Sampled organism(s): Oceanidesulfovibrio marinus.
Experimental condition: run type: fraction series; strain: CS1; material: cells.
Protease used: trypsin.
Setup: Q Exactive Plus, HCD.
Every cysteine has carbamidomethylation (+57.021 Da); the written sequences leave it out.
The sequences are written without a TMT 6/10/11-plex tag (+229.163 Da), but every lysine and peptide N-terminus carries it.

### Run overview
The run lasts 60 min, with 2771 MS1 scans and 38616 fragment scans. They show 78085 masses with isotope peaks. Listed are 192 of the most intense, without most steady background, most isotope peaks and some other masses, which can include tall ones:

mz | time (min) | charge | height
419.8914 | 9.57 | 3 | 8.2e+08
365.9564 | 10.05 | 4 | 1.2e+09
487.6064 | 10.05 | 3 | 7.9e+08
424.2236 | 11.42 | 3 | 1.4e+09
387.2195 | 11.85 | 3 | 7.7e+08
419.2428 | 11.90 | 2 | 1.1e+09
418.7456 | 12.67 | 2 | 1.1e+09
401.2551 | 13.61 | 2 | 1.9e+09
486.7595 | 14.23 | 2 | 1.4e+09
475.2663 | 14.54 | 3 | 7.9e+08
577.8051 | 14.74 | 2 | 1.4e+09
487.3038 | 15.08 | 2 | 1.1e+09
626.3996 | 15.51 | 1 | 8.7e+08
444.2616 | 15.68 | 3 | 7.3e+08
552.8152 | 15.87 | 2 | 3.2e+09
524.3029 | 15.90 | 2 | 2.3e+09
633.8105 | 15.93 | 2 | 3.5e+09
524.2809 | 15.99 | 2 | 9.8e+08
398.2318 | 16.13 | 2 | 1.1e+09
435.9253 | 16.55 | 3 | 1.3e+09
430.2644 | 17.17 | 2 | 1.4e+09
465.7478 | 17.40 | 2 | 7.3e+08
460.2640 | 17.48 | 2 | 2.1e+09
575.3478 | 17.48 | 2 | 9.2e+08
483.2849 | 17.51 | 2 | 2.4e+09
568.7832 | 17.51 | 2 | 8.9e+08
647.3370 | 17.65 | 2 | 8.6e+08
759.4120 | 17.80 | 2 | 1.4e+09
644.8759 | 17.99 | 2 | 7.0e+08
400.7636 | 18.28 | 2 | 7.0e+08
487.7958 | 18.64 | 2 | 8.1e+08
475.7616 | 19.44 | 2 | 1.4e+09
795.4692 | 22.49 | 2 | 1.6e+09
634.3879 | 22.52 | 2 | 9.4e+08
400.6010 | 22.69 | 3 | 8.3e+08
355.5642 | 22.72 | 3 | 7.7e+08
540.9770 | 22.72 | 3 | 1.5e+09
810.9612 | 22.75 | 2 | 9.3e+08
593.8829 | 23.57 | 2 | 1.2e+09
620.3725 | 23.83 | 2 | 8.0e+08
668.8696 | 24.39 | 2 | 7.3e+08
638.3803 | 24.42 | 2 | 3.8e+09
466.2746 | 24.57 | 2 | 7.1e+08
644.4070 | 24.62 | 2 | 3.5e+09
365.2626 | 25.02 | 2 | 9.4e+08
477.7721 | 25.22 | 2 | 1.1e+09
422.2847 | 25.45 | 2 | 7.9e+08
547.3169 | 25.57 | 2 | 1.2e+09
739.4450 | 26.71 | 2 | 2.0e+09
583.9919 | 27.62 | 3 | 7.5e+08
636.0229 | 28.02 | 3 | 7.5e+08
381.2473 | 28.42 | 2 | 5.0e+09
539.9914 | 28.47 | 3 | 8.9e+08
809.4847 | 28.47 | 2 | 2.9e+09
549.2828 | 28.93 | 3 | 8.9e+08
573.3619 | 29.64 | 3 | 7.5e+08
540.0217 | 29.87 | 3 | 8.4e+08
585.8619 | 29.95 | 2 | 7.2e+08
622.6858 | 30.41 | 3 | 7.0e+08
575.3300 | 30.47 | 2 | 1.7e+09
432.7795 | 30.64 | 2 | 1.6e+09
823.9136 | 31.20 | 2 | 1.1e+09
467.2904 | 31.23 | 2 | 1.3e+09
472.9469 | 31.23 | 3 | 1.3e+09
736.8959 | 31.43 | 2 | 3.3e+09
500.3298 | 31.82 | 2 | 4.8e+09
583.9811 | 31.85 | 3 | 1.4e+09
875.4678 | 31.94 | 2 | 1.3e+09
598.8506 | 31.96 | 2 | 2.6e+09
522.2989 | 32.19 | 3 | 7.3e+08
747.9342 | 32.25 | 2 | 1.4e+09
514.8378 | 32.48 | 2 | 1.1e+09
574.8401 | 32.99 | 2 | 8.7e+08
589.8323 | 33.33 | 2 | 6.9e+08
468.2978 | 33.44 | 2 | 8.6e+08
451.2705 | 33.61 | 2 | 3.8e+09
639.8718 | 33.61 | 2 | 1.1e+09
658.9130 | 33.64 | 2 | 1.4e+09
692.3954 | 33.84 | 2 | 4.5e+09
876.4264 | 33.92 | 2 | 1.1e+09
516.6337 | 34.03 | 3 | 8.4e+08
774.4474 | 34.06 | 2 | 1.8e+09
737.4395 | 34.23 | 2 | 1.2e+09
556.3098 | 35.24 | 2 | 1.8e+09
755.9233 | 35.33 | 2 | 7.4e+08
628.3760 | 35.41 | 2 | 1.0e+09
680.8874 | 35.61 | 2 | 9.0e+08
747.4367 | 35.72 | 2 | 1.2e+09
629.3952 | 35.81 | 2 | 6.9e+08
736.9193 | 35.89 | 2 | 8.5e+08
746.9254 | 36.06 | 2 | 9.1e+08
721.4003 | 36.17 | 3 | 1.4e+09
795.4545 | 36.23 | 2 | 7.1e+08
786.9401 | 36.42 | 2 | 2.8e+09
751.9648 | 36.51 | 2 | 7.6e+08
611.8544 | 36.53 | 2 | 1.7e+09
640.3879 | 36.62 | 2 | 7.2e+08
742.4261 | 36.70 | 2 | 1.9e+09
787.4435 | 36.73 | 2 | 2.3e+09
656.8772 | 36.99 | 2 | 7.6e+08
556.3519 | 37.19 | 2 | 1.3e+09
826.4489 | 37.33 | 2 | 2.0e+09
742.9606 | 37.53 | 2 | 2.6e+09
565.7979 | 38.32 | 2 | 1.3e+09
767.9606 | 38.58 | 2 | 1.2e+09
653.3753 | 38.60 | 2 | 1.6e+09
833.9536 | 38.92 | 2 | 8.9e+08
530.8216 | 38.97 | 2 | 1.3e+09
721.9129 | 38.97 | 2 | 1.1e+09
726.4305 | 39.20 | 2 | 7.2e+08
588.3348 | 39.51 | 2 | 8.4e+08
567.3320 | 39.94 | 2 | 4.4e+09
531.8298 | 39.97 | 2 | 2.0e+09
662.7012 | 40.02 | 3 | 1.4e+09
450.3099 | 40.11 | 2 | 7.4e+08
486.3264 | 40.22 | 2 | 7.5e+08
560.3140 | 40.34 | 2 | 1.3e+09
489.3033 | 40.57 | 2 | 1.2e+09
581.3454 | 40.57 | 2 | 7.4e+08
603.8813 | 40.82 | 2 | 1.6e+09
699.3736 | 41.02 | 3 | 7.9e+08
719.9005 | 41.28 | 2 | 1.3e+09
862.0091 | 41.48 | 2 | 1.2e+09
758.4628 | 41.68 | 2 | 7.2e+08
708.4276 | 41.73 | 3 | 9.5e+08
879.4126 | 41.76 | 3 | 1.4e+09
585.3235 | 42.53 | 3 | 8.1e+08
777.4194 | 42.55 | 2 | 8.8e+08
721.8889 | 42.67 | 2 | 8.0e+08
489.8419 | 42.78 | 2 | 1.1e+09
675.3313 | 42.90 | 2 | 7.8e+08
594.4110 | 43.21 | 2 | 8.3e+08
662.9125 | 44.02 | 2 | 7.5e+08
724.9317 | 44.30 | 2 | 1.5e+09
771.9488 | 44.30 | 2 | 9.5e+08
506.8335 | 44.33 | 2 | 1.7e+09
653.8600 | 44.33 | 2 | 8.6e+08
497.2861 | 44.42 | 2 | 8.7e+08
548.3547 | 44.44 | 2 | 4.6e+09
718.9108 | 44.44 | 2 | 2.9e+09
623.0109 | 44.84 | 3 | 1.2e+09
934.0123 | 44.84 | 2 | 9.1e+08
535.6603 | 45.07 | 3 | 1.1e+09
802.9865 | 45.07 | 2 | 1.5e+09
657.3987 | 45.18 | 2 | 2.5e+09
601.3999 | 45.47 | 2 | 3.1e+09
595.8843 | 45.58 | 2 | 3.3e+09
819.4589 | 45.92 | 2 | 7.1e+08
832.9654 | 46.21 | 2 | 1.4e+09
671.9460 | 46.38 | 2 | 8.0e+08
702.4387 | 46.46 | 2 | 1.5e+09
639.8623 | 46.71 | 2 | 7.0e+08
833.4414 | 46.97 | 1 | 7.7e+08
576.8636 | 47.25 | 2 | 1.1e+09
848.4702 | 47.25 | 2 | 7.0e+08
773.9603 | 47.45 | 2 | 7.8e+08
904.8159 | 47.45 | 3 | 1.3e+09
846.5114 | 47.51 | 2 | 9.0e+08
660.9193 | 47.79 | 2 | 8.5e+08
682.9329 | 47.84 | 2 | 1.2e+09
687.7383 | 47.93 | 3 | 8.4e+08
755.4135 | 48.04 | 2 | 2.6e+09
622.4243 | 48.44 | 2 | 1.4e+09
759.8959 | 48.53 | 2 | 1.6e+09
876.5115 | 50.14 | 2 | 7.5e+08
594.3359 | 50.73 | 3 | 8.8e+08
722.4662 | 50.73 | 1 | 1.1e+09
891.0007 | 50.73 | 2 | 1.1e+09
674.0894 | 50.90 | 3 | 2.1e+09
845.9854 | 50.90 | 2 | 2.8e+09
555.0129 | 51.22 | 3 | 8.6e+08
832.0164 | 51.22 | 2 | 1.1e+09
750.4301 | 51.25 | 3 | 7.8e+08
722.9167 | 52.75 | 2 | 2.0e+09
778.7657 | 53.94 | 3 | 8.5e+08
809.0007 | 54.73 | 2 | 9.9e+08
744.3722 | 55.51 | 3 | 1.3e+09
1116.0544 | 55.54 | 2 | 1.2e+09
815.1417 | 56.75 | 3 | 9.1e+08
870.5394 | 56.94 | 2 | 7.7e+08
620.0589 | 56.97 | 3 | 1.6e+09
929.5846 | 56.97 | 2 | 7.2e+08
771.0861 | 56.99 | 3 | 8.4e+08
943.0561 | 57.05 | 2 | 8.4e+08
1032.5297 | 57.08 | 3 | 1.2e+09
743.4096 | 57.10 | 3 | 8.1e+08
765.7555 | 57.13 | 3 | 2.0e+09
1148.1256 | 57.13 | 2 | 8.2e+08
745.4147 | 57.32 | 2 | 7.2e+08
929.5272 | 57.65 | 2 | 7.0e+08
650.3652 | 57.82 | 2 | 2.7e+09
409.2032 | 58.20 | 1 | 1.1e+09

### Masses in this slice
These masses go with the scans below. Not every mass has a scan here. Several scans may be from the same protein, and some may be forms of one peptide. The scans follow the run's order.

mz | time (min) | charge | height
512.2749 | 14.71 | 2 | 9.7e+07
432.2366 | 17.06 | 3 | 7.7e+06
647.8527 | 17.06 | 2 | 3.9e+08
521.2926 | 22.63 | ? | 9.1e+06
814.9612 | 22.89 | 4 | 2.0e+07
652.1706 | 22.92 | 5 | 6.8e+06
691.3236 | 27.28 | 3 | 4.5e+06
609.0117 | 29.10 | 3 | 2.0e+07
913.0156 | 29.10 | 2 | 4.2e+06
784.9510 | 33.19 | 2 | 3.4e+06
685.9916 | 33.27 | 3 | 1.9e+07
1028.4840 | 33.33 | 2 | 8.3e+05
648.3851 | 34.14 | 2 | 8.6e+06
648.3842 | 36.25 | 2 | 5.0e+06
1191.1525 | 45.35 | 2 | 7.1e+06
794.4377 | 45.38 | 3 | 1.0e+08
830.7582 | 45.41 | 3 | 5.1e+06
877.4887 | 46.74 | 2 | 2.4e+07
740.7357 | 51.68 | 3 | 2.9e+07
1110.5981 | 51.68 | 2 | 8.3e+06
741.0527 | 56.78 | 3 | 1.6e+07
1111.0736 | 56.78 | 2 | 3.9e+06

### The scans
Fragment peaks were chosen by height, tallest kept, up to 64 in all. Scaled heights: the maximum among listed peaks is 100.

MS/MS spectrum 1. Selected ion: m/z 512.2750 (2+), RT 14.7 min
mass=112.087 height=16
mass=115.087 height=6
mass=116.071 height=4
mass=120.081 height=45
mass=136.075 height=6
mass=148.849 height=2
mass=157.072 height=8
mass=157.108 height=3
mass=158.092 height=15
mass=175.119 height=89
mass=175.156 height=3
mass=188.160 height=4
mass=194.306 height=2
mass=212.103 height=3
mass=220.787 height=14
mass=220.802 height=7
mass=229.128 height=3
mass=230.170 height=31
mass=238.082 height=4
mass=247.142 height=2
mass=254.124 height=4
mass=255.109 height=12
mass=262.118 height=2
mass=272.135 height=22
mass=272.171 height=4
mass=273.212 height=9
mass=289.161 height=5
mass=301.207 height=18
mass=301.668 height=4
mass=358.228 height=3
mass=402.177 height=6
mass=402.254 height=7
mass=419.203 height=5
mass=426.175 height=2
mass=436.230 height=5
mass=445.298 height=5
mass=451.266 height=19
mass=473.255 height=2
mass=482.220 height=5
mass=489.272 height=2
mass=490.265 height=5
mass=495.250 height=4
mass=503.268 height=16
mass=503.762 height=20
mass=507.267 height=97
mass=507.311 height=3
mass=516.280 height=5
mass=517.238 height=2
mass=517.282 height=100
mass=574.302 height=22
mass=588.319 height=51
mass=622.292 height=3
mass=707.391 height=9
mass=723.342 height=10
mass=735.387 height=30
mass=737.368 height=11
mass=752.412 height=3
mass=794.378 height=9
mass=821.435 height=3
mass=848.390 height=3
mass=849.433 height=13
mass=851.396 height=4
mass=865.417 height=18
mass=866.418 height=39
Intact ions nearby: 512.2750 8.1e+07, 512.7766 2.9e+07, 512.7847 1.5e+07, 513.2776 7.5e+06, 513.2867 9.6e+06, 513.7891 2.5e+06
Fragment assignments:
ion	m/z
y1	175.119
y2	289.161
y3	436.230
y4	507.267
y5	622.292
y6	723.342
b1	301.207
b2	402.254
b3	517.282
b4	588.319
b5	735.387
b6	849.433
y1-18	157.108
y1-17	158.092
y2-17	272.135
y3-17	419.203
a1	273.212
a5	707.391
a6	821.435
precursor-18^2	503.268
precursor-17^2	503.762
internal-FN	262.118
imm(R-17)	112.087
imm(F)	120.081
whole tag	230.170
Suggested sequence: ATDAFNR 99%

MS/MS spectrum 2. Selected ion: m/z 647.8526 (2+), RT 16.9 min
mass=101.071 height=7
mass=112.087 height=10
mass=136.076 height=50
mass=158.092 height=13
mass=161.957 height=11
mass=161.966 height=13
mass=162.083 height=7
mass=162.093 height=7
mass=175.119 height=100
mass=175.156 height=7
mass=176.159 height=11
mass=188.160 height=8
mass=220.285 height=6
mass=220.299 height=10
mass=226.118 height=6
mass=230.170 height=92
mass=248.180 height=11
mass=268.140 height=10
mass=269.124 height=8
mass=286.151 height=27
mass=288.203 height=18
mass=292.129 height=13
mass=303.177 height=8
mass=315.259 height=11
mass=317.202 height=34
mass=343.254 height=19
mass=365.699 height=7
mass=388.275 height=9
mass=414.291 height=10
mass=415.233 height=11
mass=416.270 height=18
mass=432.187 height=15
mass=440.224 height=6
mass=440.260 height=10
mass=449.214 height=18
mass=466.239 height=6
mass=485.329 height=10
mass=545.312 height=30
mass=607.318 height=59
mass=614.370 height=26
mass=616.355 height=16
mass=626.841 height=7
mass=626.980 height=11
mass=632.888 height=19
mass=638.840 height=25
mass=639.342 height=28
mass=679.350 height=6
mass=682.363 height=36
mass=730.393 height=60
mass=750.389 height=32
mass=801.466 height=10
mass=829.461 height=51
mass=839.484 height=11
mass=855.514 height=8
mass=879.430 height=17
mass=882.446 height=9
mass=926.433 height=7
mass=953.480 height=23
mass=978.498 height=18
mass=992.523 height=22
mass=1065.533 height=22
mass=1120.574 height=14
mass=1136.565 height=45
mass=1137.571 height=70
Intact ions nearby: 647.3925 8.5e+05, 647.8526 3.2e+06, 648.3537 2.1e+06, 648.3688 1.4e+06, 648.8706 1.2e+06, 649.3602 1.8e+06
Fragment assignments:
ion	m/z
y1	175.119
y2	303.177
y3	466.239
y5	679.350
y6	750.389
y7	879.430
y7^2	440.224
y8	978.498
b1	317.202
b2	416.270
b3	545.312
b4	616.355
b5	730.393
b6	829.461
b7	992.523
b8	1120.574
y1-17	158.092
y2-17	286.151
y3-17	449.214
a2	388.275
a6	801.466
precursor-18^2	638.840
precursor-17^2	639.342
internal-YQ	292.129
imm(Q)	101.071
imm(R-17)	112.087
imm(Y)	136.076
whole tag	230.170
Suggested sequence: SVEANVYQR 99%

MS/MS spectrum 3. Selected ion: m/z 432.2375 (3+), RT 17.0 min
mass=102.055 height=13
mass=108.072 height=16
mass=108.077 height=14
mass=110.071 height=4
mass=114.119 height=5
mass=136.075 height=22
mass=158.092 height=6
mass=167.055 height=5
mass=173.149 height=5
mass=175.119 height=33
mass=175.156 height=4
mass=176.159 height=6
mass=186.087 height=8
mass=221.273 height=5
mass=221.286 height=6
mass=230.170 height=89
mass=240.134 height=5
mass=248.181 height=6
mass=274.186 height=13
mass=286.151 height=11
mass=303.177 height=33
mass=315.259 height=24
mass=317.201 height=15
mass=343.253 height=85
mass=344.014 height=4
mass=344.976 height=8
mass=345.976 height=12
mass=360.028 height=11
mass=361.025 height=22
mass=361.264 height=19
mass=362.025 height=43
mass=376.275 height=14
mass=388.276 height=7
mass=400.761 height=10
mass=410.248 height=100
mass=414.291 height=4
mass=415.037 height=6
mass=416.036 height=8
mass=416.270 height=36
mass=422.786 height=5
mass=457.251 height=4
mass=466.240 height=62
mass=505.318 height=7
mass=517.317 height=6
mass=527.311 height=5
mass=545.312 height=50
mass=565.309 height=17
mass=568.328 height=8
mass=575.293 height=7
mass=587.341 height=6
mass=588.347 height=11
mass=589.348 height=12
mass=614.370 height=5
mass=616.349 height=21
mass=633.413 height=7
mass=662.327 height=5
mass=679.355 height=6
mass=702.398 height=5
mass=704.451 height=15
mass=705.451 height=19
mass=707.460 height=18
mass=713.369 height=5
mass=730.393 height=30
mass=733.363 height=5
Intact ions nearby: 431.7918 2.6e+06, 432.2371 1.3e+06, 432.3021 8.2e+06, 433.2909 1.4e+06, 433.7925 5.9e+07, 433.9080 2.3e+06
The same neutral mass as scan 2, in a different charge state and at about the same time. Recurring here: scan 2's b2, b3, b4, b5, y1, y2, y3 and y5.
Fragment assignments:
ion	m/z
y1	175.119
y2	303.177
y3	466.240
y4	565.309
y5	679.355
b1	317.201
b2	416.270
b3	545.312
b4	616.349
b5	730.393
y1-17	158.092
y2-17	286.151
y5-17	662.327
y6-17	733.363
b5-17	713.369
a2	388.276
a3	517.317
a5	702.398
imm(E)	102.055
imm(Y)	136.075
whole tag	230.170
Suggested sequence: SVEANVYQR 99%

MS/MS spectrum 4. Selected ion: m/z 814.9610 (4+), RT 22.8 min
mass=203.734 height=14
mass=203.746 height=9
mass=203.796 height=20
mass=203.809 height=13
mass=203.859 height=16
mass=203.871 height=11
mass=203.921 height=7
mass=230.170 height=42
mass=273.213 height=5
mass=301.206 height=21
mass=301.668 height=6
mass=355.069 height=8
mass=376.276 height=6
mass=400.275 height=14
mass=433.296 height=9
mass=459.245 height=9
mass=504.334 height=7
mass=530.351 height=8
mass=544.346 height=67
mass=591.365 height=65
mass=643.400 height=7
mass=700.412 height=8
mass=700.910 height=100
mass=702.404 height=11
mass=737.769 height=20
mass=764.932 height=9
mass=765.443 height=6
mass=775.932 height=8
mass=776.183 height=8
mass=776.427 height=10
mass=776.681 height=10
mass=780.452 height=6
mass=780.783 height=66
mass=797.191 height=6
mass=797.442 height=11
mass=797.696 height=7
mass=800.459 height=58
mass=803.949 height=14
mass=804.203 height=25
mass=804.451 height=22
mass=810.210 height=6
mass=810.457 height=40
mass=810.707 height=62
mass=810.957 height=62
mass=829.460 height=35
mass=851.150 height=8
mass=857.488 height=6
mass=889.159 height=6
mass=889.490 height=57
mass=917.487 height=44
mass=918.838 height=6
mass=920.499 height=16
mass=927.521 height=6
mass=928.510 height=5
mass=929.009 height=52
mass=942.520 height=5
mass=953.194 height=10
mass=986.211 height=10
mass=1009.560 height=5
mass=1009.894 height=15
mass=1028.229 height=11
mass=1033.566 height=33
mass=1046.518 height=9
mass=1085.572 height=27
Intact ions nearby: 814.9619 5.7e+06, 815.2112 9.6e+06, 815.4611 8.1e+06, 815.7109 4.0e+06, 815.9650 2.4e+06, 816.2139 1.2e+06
Fragment assignments:
ion	m/z
y1	376.276
y2	433.296
y3	504.334
y4	591.365
y7	917.487
y7^2	459.245
y9^2	702.404
y11^2	800.459
y13^2	929.009
y16^2	1085.572
y21^3	953.194
y22^3	986.211
b1	301.206
b2	400.275
b7^2	544.346
b9^2	643.400
b10^2	700.910
b11^2	764.932
b12^2	829.460
b14^2	927.521
b15^3	737.769
b16^3	780.783
b18^3	851.150
b19^3	889.490
y13-17^2	920.499
a1	273.213
precursor-18^4	810.457
precursor-17^4	810.707
internal-ATK	530.351
whole tag	230.170
precursor-17^4 iso1	810.957
Suggested sequence: AVGTATKPTDQEPVKEPNDSAGK 99%

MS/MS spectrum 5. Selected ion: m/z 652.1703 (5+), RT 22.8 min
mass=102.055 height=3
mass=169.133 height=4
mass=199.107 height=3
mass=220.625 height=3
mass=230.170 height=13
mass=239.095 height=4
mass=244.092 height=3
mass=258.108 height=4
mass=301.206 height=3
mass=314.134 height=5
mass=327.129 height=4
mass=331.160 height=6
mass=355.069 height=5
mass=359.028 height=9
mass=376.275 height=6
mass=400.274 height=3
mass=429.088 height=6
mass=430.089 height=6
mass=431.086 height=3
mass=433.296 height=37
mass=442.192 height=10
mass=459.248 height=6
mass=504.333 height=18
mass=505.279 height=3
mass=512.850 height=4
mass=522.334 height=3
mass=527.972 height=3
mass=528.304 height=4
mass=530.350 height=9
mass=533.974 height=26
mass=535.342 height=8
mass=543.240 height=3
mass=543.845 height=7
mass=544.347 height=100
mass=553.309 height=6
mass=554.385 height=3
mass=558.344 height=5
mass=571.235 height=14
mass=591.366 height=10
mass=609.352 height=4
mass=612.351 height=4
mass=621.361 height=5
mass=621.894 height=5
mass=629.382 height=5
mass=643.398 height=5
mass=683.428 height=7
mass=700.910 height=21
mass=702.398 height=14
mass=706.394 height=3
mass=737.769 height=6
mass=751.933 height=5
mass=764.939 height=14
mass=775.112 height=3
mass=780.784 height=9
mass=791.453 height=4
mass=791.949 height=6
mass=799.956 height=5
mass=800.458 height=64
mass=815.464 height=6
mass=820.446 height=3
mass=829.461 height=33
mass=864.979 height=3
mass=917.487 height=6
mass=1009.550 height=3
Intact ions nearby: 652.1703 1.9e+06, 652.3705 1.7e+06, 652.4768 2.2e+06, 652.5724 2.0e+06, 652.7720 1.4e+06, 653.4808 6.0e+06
The same neutral mass as scan 4, in a different charge state and at about the same time. Shared peaks include that scan's y1, y2, y3, y4, y7, y7^2, y9^2 and y11^2.
Fragment assignments:
ion	m/z
y1	376.275
y2	433.296
y3	504.333
y4	591.366
y5	706.394
y7	917.487
y7^2	459.248
y9^2	702.398
y10^2	751.933
y11^2	800.458
y11^3	533.974
y12^2	864.979
b1	301.206
b2	400.274
b4	558.344
b5	629.382
b7^2	544.347
b9^2	643.398
b10^2	700.910
b11^2	764.939
b12^2	829.461
b15^3	737.769
b16^3	780.784
y11-18^2	791.453
y11-17^2	791.949
b7-18^2	535.342
a4	530.350
internal-PT	199.107
internal-DQ	244.092
internal-QE	258.108
internal-PTD	314.134
internal-PND	327.129
internal-GTAT	331.160
internal-PTDQ	442.192
internal-PVK	554.385
internal-PTDQE	571.235
internal-EPVK	683.428
imm(E)	102.055
whole tag	230.170
Suggested sequence: AVGTATKPTDQEPVKEPNDSAGK 99%

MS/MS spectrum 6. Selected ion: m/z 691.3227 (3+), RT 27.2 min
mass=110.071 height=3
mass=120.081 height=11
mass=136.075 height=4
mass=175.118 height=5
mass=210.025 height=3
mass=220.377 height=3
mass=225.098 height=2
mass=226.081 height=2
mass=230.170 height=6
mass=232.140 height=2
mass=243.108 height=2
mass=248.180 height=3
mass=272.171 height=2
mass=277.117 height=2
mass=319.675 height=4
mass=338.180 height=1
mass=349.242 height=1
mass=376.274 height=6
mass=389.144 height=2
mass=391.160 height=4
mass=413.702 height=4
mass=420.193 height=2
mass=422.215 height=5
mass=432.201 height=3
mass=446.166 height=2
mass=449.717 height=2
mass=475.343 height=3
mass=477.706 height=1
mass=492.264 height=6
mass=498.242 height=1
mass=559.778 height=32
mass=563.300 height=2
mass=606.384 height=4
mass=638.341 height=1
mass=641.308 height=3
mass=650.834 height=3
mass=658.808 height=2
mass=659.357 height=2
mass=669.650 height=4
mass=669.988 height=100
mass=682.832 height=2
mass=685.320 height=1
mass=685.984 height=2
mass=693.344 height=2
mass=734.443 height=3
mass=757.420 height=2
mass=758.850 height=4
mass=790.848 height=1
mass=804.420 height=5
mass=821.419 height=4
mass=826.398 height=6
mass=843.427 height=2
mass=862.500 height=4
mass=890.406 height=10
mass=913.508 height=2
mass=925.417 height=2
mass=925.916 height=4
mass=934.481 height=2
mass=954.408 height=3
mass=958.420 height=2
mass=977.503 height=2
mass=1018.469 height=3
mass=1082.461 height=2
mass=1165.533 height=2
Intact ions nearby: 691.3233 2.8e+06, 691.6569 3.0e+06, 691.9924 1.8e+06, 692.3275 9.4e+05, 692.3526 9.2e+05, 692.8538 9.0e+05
Fragment assignments:
ion	m/z
y1	175.118
y3	432.201
y7	843.427
y7^2	422.215
y10^2	559.778
y14^2	790.848
b2	492.264
b3	563.300
b6	954.408
b8	1082.461
y7-17	826.398
y7-17^2	413.702
y14-64^2	758.850
b6-64	890.406
b8-64	1018.469
b9-64	1165.533
a1	349.242
precursor-64^3	669.988
precursor-18^3	685.320
internal-DAGF	391.160
imm(F)	120.081
whole tag	230.170
Suggested sequence: FDAEM[Oxidation]DAGFPASRPCR 90%

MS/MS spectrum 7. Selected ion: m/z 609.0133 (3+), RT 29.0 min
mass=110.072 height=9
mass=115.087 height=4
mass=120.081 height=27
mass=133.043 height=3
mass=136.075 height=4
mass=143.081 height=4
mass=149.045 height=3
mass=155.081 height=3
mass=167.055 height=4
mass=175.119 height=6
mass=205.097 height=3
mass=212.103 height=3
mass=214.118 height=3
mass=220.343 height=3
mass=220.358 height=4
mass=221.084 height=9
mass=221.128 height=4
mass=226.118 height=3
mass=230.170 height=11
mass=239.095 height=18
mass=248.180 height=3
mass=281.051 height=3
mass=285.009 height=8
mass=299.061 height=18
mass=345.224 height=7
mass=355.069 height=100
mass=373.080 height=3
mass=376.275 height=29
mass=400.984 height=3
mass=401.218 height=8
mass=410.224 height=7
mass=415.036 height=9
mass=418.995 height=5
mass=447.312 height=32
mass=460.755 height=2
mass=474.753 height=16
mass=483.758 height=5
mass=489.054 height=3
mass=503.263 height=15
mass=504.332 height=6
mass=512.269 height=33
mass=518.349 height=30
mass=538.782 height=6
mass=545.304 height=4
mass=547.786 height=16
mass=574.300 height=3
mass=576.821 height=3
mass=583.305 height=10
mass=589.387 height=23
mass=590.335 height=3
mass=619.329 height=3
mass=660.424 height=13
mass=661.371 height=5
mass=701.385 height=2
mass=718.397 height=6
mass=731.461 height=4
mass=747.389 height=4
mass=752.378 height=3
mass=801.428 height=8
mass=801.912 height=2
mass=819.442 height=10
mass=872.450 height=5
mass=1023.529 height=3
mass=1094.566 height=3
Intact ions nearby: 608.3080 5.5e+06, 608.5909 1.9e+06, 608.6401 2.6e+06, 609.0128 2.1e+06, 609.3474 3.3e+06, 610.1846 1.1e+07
Fragment assignments:
ion	m/z
y1	376.275
y2	447.312
y3	518.349
y4	589.387
y5	660.424
y6	731.461
b4	590.335
b5	661.371
b6	718.397
b7	819.442
b9	1023.529
b10	1094.566
b7-18	801.428
internal-AAA	214.118
imm(F)	120.081
whole tag	230.170
Suggested sequence: TTGTAGTFGAAAAAAK 99%

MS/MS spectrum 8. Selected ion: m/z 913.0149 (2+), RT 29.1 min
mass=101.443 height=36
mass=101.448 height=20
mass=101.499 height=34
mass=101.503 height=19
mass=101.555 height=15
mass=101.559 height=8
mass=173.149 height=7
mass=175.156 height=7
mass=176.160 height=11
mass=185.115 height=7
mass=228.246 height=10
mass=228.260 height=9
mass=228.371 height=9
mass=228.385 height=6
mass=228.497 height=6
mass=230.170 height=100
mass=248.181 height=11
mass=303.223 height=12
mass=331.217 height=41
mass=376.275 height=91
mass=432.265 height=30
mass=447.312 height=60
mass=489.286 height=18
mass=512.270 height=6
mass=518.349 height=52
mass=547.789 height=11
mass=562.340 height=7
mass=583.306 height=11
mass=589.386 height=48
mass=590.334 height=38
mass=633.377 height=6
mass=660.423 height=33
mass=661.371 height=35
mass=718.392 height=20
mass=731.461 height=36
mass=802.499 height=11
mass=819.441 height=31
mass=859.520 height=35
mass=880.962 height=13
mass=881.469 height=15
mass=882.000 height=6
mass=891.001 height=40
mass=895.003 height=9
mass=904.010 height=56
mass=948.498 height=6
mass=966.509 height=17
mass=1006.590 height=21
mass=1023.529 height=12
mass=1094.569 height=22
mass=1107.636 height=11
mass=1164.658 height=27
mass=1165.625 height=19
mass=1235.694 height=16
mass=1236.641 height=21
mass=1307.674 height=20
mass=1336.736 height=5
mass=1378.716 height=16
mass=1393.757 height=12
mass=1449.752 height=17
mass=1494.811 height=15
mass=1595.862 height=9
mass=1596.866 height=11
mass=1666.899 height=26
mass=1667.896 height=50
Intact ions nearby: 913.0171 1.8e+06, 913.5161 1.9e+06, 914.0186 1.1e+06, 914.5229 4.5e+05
The same neutral mass as scan 7, at another charge and at about the same time. The peaks in common include that scan's b9, b10, y1, y2, y3, y4, y5 and y6.
Fragment assignments:
ion	m/z
y1	376.275
y2	447.312
y3	518.349
y4	589.386
y5	660.423
y6	731.461
y7	802.499
y8	859.520
y9	1006.590
y10	1107.636
y11	1164.658
y12	1235.694
y13	1336.736
y14	1393.757
y15	1494.811
b1	331.217
b2	432.265
b3	489.286
b4	590.334
b5	661.371
b6	718.392
b7	819.441
b8	966.509
b9	1023.529
b10	1094.569
b12	1236.641
b13	1307.674
b14	1378.716
b15	1449.752
b8-18	948.498
a1	303.223
a4	562.340
a5	633.377
precursor-18^2	904.010
whole tag	230.170
Suggested sequence: TTGTAGTFGAAAAAAK 99%

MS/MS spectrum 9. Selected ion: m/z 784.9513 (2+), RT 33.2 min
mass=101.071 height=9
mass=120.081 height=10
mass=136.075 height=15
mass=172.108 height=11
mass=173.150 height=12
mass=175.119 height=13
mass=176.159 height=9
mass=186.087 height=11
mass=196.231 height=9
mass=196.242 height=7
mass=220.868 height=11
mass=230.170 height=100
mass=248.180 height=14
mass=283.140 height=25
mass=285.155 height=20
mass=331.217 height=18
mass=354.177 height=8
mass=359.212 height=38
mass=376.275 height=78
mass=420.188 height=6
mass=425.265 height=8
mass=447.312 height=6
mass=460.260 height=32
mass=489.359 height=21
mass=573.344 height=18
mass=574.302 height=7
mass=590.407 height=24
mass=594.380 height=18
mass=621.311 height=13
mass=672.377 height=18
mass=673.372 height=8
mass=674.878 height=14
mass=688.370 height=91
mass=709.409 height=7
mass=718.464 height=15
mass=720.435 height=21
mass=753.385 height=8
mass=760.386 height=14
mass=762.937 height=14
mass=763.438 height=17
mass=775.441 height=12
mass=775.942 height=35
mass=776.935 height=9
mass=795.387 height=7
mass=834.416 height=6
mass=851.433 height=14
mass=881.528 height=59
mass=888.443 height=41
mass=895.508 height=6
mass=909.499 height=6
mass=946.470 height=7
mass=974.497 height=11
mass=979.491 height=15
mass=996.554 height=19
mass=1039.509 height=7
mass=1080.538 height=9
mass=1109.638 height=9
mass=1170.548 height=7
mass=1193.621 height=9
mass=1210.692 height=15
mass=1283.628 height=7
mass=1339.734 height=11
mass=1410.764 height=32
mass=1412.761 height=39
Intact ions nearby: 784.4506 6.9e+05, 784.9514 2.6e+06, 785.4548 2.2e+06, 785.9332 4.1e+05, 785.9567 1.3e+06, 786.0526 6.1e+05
Fragment assignments:
ion	m/z
y1	376.275
y2	489.359
y3	590.407
y4	718.464
y5	881.528
y6	996.554
y7	1109.638
y8	1210.692
b1	359.212
b2	460.260
b3	573.344
b4	688.370
b5	851.433
b6	979.491
b7	1080.538
b8	1193.621
a1	331.217
precursor-18^2	775.942
imm(Q)	101.071
imm(Y)	136.075
whole tag	230.170
Suggested sequence: ETLDYQTLK 99%

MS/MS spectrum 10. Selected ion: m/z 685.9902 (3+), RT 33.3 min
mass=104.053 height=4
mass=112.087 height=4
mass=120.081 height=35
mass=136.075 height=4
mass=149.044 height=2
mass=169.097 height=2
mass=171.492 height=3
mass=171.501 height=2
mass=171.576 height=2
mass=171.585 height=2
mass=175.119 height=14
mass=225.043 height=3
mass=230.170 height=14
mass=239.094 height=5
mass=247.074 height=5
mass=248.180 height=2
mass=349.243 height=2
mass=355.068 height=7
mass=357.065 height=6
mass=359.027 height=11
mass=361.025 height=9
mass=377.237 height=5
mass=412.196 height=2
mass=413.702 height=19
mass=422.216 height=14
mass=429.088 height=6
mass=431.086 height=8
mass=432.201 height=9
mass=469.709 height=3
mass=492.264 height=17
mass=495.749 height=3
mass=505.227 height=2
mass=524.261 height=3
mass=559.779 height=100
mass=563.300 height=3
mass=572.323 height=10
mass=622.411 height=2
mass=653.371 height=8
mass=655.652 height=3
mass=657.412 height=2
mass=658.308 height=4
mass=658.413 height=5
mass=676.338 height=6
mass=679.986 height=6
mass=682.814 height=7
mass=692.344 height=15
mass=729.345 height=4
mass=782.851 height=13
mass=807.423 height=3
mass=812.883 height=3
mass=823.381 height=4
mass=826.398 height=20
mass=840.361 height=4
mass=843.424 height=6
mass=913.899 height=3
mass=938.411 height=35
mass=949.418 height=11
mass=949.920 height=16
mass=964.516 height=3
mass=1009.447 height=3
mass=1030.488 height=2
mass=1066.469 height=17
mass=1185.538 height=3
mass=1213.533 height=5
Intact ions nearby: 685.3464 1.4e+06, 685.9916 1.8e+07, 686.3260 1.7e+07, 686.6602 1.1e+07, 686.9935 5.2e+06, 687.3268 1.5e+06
Relative to scan 6, the neutral mass is about 16.00 Da lighter. Recurring here: scan 6's b2, b3, y1, y3, y7, y7^2 and y10^2. Moved by the same mass, divided by the ion's charge: scan 6's b6 to 938.411, b8 to 1066.469, y14^2 to 782.851.
Fragment assignments:
ion	m/z
y1	175.119
y3	432.201
y7	843.424
y7^2	422.216
y8^2	495.749
y9^2	524.261
y10^2	559.779
y12^2	682.814
y14^2	782.851
y15^2	840.361
b1	377.237
b2	492.264
b3	563.300
b4	692.344
b5	823.381
b6	938.411
b7	1009.447
b8	1066.469
b9	1213.533
b13^2	812.883
y5-17	658.308
y6-17	729.345
y7-17	826.398
y7-17^2	413.702
y9-17	1030.488
a1	349.243
a9	1185.538
precursor-18^3	679.986
internal-PA	169.097
internal-MD	247.074
imm(M)	104.053
imm(R-17)	112.087
imm(F)	120.081
whole tag	230.170
Suggested sequence: FDAEMDAGFPASRPCR 99%

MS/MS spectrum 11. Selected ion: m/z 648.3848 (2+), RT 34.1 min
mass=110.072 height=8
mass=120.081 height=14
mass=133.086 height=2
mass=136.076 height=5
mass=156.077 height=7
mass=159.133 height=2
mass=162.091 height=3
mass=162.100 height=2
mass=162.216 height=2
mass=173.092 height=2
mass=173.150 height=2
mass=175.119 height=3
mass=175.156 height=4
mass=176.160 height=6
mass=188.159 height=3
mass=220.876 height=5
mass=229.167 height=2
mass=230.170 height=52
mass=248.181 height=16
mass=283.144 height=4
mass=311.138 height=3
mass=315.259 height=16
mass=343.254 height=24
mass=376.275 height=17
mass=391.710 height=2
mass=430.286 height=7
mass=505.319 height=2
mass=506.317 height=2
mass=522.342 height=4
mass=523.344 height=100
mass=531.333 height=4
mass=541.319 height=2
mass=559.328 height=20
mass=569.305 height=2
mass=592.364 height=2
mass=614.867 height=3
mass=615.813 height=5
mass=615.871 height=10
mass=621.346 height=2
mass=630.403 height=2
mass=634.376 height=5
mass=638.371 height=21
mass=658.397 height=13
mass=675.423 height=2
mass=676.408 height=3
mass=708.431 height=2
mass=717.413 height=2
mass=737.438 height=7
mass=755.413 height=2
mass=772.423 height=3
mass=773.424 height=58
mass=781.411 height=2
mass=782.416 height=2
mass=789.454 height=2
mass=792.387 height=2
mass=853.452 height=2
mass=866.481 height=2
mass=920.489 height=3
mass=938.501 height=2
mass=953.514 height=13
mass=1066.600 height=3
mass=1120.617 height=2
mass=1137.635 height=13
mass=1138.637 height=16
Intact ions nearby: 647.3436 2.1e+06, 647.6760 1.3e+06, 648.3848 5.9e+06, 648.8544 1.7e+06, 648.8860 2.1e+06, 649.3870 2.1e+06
Fragment assignments:
ion	m/z
y1	376.275
y2	523.344
y3	638.371
y4	737.438
y5	866.481
y6	953.514
b1	343.254
b2	430.286
b3	559.328
b4	658.397
b5	773.424
b6	920.489
y2-17	506.317
y3-17	621.346
b3-18	541.319
b5-18	755.413
a1	315.259
a3	531.333
a4	630.403
imm(F)	120.081
whole tag	230.170
Suggested sequence: ISEVN[Deamidated]FK 99%

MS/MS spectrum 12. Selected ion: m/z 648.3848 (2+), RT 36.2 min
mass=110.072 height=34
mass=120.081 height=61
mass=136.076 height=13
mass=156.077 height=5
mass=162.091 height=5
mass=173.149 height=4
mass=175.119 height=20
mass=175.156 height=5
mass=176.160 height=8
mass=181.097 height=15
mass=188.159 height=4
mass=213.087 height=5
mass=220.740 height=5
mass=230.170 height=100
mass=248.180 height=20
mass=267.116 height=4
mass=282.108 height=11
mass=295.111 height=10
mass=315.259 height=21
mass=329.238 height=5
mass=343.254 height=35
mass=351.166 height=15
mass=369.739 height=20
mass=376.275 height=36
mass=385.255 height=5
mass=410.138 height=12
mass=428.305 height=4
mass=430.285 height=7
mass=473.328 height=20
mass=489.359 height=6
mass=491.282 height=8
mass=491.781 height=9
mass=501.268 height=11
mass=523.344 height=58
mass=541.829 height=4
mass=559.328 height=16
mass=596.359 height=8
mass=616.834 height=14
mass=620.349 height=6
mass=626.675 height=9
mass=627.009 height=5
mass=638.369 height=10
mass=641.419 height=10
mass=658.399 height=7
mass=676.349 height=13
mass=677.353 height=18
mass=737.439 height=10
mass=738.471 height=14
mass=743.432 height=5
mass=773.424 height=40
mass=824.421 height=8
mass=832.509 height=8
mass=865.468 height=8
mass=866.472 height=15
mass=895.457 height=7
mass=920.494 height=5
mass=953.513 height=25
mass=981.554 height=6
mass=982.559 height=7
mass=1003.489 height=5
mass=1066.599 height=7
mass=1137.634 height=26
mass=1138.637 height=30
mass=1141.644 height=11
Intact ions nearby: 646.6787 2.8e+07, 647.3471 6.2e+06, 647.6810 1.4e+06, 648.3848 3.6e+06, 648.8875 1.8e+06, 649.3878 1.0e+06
Same precursor as scan 11, but 2 min later. Shared peaks include scan 11's b4, b5, b6, y1, y2, y3, y4 and y6.
Fragment assignments:
ion	m/z
y1	376.275
y2	523.344
y3	638.369
y4	737.439
y6	953.513
b1	343.254
b2	430.285
b3	559.328
b4	658.399
b5	773.424
b6	920.494
a1	315.259
imm(F)	120.081
whole tag	230.170
Suggested sequence: ISEVN[Deamidated]FK 99%

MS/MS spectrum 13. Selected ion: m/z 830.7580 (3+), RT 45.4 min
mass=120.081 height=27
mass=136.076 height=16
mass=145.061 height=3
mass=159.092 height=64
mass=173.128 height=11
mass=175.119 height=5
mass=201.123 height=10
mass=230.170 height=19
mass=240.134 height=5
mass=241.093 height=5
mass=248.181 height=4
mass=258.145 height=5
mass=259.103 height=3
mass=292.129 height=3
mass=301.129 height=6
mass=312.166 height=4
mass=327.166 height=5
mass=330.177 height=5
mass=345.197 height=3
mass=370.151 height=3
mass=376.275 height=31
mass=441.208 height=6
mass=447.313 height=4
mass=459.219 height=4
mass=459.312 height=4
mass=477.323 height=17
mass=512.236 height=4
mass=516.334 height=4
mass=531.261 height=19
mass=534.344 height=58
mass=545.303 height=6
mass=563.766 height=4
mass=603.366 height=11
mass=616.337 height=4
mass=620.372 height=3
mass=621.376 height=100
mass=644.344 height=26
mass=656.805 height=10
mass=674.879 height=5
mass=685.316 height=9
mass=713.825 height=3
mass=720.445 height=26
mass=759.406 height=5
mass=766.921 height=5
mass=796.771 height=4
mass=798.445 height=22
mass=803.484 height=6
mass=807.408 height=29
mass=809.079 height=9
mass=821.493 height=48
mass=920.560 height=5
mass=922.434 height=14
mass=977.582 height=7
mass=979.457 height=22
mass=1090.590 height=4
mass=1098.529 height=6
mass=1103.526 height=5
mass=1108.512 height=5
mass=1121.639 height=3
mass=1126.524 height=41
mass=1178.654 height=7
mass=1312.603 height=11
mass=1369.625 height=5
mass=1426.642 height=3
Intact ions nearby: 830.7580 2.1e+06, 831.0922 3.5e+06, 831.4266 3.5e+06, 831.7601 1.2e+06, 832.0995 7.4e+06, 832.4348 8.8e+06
Fragment assignments:
ion	m/z
y1	376.275
y2	477.323
y3	534.344
y4	621.376
y5	720.445
y6	821.493
y7	920.560
y8	977.582
y10	1121.639
y11	1178.654
b1	345.197
b3	531.261
b4	644.344
b5	807.408
b6	922.434
b7	979.457
b8	1126.524
b9	1312.603
b10	1369.625
b11	1426.642
y2-18	459.312
y3-18	516.334
y4-18	603.366
y6-18	803.484
b8-18	1108.512
a8	1098.529
internal-GS	145.061
internal-VT-28	173.128
internal-VT	201.123
internal-GVT-18	240.134
internal-GVT	258.145
internal-GGSG	259.103
internal-WGG	301.129
imm(F)	120.081
imm(Y)	136.076
imm(W)	159.092
whole tag	230.170
Suggested sequence: DADIYN[Deamidated]GFWGGSGVTVSGTK 99%

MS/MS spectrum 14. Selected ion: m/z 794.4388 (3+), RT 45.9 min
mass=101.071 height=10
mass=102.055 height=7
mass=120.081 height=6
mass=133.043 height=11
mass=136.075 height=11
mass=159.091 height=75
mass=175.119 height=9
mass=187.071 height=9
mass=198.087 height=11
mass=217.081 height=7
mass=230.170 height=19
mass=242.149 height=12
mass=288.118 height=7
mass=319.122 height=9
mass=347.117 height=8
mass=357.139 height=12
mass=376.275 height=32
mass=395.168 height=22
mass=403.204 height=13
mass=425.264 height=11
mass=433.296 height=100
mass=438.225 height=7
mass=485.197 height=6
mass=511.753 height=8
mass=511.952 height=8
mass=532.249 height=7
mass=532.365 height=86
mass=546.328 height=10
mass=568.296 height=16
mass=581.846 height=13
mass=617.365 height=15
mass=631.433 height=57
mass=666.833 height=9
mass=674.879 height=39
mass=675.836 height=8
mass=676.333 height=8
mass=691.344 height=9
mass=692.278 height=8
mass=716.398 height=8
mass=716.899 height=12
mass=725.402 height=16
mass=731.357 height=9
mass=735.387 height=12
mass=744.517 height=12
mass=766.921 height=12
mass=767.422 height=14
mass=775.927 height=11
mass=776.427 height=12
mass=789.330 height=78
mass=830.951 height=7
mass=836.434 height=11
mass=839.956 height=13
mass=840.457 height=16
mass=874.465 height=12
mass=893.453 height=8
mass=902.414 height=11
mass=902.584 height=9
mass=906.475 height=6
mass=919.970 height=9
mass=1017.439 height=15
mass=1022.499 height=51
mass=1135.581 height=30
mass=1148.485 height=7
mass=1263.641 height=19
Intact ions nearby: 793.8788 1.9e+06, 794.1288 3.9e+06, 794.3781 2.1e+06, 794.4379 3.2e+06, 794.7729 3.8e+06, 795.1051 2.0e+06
Fragment assignments:
ion	m/z
y1	376.275
y2	433.296
y3	532.365
y4	631.433
y5	744.517
y7	902.584
b5	735.387
b6	836.434
b7	893.453
b8	1022.499
b9	1135.581
b10	1263.641
internal-TGE	288.118
imm(Q)	101.071
imm(E)	102.055
imm(F)	120.081
whole tag	230.170
Suggested sequence: VDGSFTGEIQSEGTLVVGK 99%
Probable second peptide in the scan: KFDIEAADTTQCWMDIPCEGGNR, charge 4, m/z 793.88; its peaks: y1 175.119, y4 403.204, y5 532.249, y6 692.278, y7 789.330, y8 902.414, y9 1017.439, y10 1148.485

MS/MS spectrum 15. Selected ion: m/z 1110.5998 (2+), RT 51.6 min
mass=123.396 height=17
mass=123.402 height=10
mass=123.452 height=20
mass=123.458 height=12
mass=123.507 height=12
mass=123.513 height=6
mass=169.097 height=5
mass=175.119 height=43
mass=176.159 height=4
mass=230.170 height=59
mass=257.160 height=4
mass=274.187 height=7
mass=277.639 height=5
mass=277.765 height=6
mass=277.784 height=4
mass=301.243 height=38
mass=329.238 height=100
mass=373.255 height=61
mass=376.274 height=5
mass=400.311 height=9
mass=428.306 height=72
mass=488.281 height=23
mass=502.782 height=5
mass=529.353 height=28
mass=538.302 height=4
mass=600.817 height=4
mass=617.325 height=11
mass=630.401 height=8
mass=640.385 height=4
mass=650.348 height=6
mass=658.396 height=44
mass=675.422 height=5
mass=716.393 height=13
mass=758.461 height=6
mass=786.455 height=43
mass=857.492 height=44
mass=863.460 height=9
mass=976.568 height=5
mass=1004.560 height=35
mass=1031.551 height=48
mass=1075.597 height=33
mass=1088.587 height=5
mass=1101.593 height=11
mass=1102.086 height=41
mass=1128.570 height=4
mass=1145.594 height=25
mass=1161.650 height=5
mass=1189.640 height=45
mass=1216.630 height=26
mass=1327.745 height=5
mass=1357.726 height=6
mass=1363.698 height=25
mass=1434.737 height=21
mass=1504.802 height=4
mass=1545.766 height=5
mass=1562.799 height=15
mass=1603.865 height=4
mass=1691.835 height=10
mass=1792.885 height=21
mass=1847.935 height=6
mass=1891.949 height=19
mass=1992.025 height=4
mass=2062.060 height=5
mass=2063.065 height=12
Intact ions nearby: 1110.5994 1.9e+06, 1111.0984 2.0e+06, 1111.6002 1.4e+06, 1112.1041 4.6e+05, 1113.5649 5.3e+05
Fragment assignments:
ion	m/z
y1	175.119
y2	274.187
y3	373.255
y4	488.281
y5	617.325
y6	716.393
y7	863.460
y9	1031.551
y10	1145.594
y11	1216.630
y12	1363.698
y13	1434.737
y14	1562.799
y15	1691.835
y16	1792.885
y17	1891.949
b1	329.238
b2	428.306
b3	529.353
b4	658.396
b5	786.455
b6	857.492
b7	1004.560
b8	1075.597
b9	1189.640
b11	1357.726
b12	1504.802
b13	1603.865
b15	1847.935
y2-17	257.160
y10-17	1128.570
y14-17	1545.766
b4-18	640.385
a1	301.243
a2	400.311
a4	630.401
a5	758.461
a7	976.568
a9	1161.650
precursor-18^2	1101.593
precursor-17^2	1102.086
internal-PA	169.097
whole tag	230.170
Suggested sequence: VVTEQAFANPAFVEDVVR 99%

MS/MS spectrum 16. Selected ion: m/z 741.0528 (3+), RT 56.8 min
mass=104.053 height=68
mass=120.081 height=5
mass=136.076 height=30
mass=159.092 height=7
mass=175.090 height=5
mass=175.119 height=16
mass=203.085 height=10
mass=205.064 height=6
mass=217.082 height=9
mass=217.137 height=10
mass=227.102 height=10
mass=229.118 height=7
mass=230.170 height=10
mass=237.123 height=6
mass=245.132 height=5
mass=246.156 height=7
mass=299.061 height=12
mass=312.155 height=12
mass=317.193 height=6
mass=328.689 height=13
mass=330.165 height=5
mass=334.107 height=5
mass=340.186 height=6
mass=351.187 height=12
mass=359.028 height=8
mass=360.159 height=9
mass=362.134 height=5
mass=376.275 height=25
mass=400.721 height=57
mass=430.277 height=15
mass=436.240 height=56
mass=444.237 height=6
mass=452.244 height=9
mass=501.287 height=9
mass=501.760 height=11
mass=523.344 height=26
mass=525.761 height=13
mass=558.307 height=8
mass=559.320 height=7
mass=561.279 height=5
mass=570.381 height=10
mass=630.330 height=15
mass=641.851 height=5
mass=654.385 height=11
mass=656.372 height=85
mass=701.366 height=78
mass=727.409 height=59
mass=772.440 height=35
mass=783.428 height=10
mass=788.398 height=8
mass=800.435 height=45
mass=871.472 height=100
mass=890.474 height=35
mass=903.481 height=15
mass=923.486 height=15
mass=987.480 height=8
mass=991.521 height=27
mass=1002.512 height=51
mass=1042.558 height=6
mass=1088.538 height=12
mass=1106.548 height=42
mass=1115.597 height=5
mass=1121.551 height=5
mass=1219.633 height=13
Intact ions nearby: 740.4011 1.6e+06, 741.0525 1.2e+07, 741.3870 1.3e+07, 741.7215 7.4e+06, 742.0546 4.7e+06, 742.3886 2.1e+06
Fragment assignments:
ion	m/z
y1	175.119
y2	246.156
y3	317.193
y4	430.277
y5	559.320
y6	656.372
y6^2	328.689
y7	727.409
y8	890.474
y9	991.521
y10	1106.548
y11	1219.633
b3	501.287
b4	630.330
b5	701.366
b6	800.435
b7	871.472
b8	1002.512
b9	1115.597
y10-18	1088.538
a6	772.440
internal-AM-28	175.090
internal-AM	203.085
internal-DT	217.082
internal-MI-28	217.137
internal-PE	227.102
internal-ID	229.118
internal-MI	245.132
internal-IDT-18	312.155
internal-IDT	330.165
internal-PEL	340.186
internal-MID	360.159
imm(M)	104.053
imm(Y)	136.076
whole tag	230.170
Suggested sequence: GVDEAVAMIDTYAPELAAR 99%

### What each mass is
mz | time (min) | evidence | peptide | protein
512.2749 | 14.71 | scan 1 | ATDAFNR | Nicotinate phosphoribosyltransferase (A0A6P1ZCP4)
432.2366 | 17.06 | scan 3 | SVEANVYQR | MmgE/PrpD family protein (A0A6P1ZNL8)
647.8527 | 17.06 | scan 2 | SVEANVYQR | MmgE/PrpD family protein (A0A6P1ZNL8)
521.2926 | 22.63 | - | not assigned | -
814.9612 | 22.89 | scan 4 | AVGTATKPTDQEPVKEPNDSAGK | Polymer-forming cytoskeletal protein (A0A6P1ZJQ1)
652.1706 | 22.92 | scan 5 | AVGTATKPTDQEPVKEPNDSAGK | Polymer-forming cytoskeletal protein (A0A6P1ZJQ1)
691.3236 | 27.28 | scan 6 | FDAEM[Oxidation]DAGFPASRPCR | MmgE/PrpD family protein (A0A6P1ZNL8)
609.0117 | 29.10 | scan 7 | TTGTAGTFGAAAAAAK | MmgE/PrpD family protein (A0A6P1ZNL8)
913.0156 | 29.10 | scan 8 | TTGTAGTFGAAAAAAK | MmgE/PrpD family protein (A0A6P1ZNL8)
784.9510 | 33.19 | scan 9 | ETLDYQTLK | folE2
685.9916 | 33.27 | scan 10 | FDAEMDAGFPASRPCR | MmgE/PrpD family protein (A0A6P1ZNL8)
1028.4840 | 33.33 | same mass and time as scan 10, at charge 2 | FDAEMDAGFPASRPCR | MmgE/PrpD family protein (A0A6P1ZNL8)
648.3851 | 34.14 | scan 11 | ISEVN[Deamidated]FK | MmgE/PrpD family protein (A0A6P1ZNL8)
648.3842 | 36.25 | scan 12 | ISEVN[Deamidated]FK | MmgE/PrpD family protein (A0A6P1ZNL8)
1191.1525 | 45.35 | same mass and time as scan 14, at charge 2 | VDGSFTGEIQSEGTLVVGK | Polymer-forming cytoskeletal protein (A0A6P1ZJQ1)
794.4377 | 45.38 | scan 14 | VDGSFTGEIQSEGTLVVGK | Polymer-forming cytoskeletal protein (A0A6P1ZJQ1)
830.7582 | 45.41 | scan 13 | DADIYN[Deamidated]GFWGGSGVTVSGTK | Nicotinate phosphoribosyltransferase (A0A6P1ZCP4)
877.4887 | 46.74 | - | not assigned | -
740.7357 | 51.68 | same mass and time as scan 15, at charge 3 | VVTEQAFANPAFVEDVVR | folE2
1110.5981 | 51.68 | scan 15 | VVTEQAFANPAFVEDVVR | folE2
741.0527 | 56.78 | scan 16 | GVDEAVAMIDTYAPELAAR | Nicotinate phosphoribosyltransferase (A0A6P1ZCP4)
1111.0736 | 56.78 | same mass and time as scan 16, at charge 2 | GVDEAVAMIDTYAPELAAR | Nicotinate phosphoribosyltransferase (A0A6P1ZCP4)

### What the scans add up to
- Scans 1, 13 and 16: 3 peptides of Nicotinate phosphoribosyltransferase (DQK91_17175, A0A6P1ZCP4). These scans cover residues 49-67, 208-214 and 269-288 of its 373 residues.
- Scans 2, 3, 6, 7, 8, 10, 11 and 12: 4 peptides of MmgE/PrpD family protein (DQK91_02570, A0A6P1ZNL8). These scans cover residues 154-169, 262-268, 299-307 and 366-381 of its 455 residues.
- Scans 4, 5 and 14: 2 peptides of Polymer-forming cytoskeletal protein (DQK91_04625, A0A6P1ZJQ1). These scans cover residues 28-46 and 122-144 of its 145 residues.
- Scans 9 and 15: 2 peptides of GTP cyclohydrolase FolE2 (folE2, A0A6P1ZII9). These scans cover residues 70-78 and 204-221 of its 261 residues.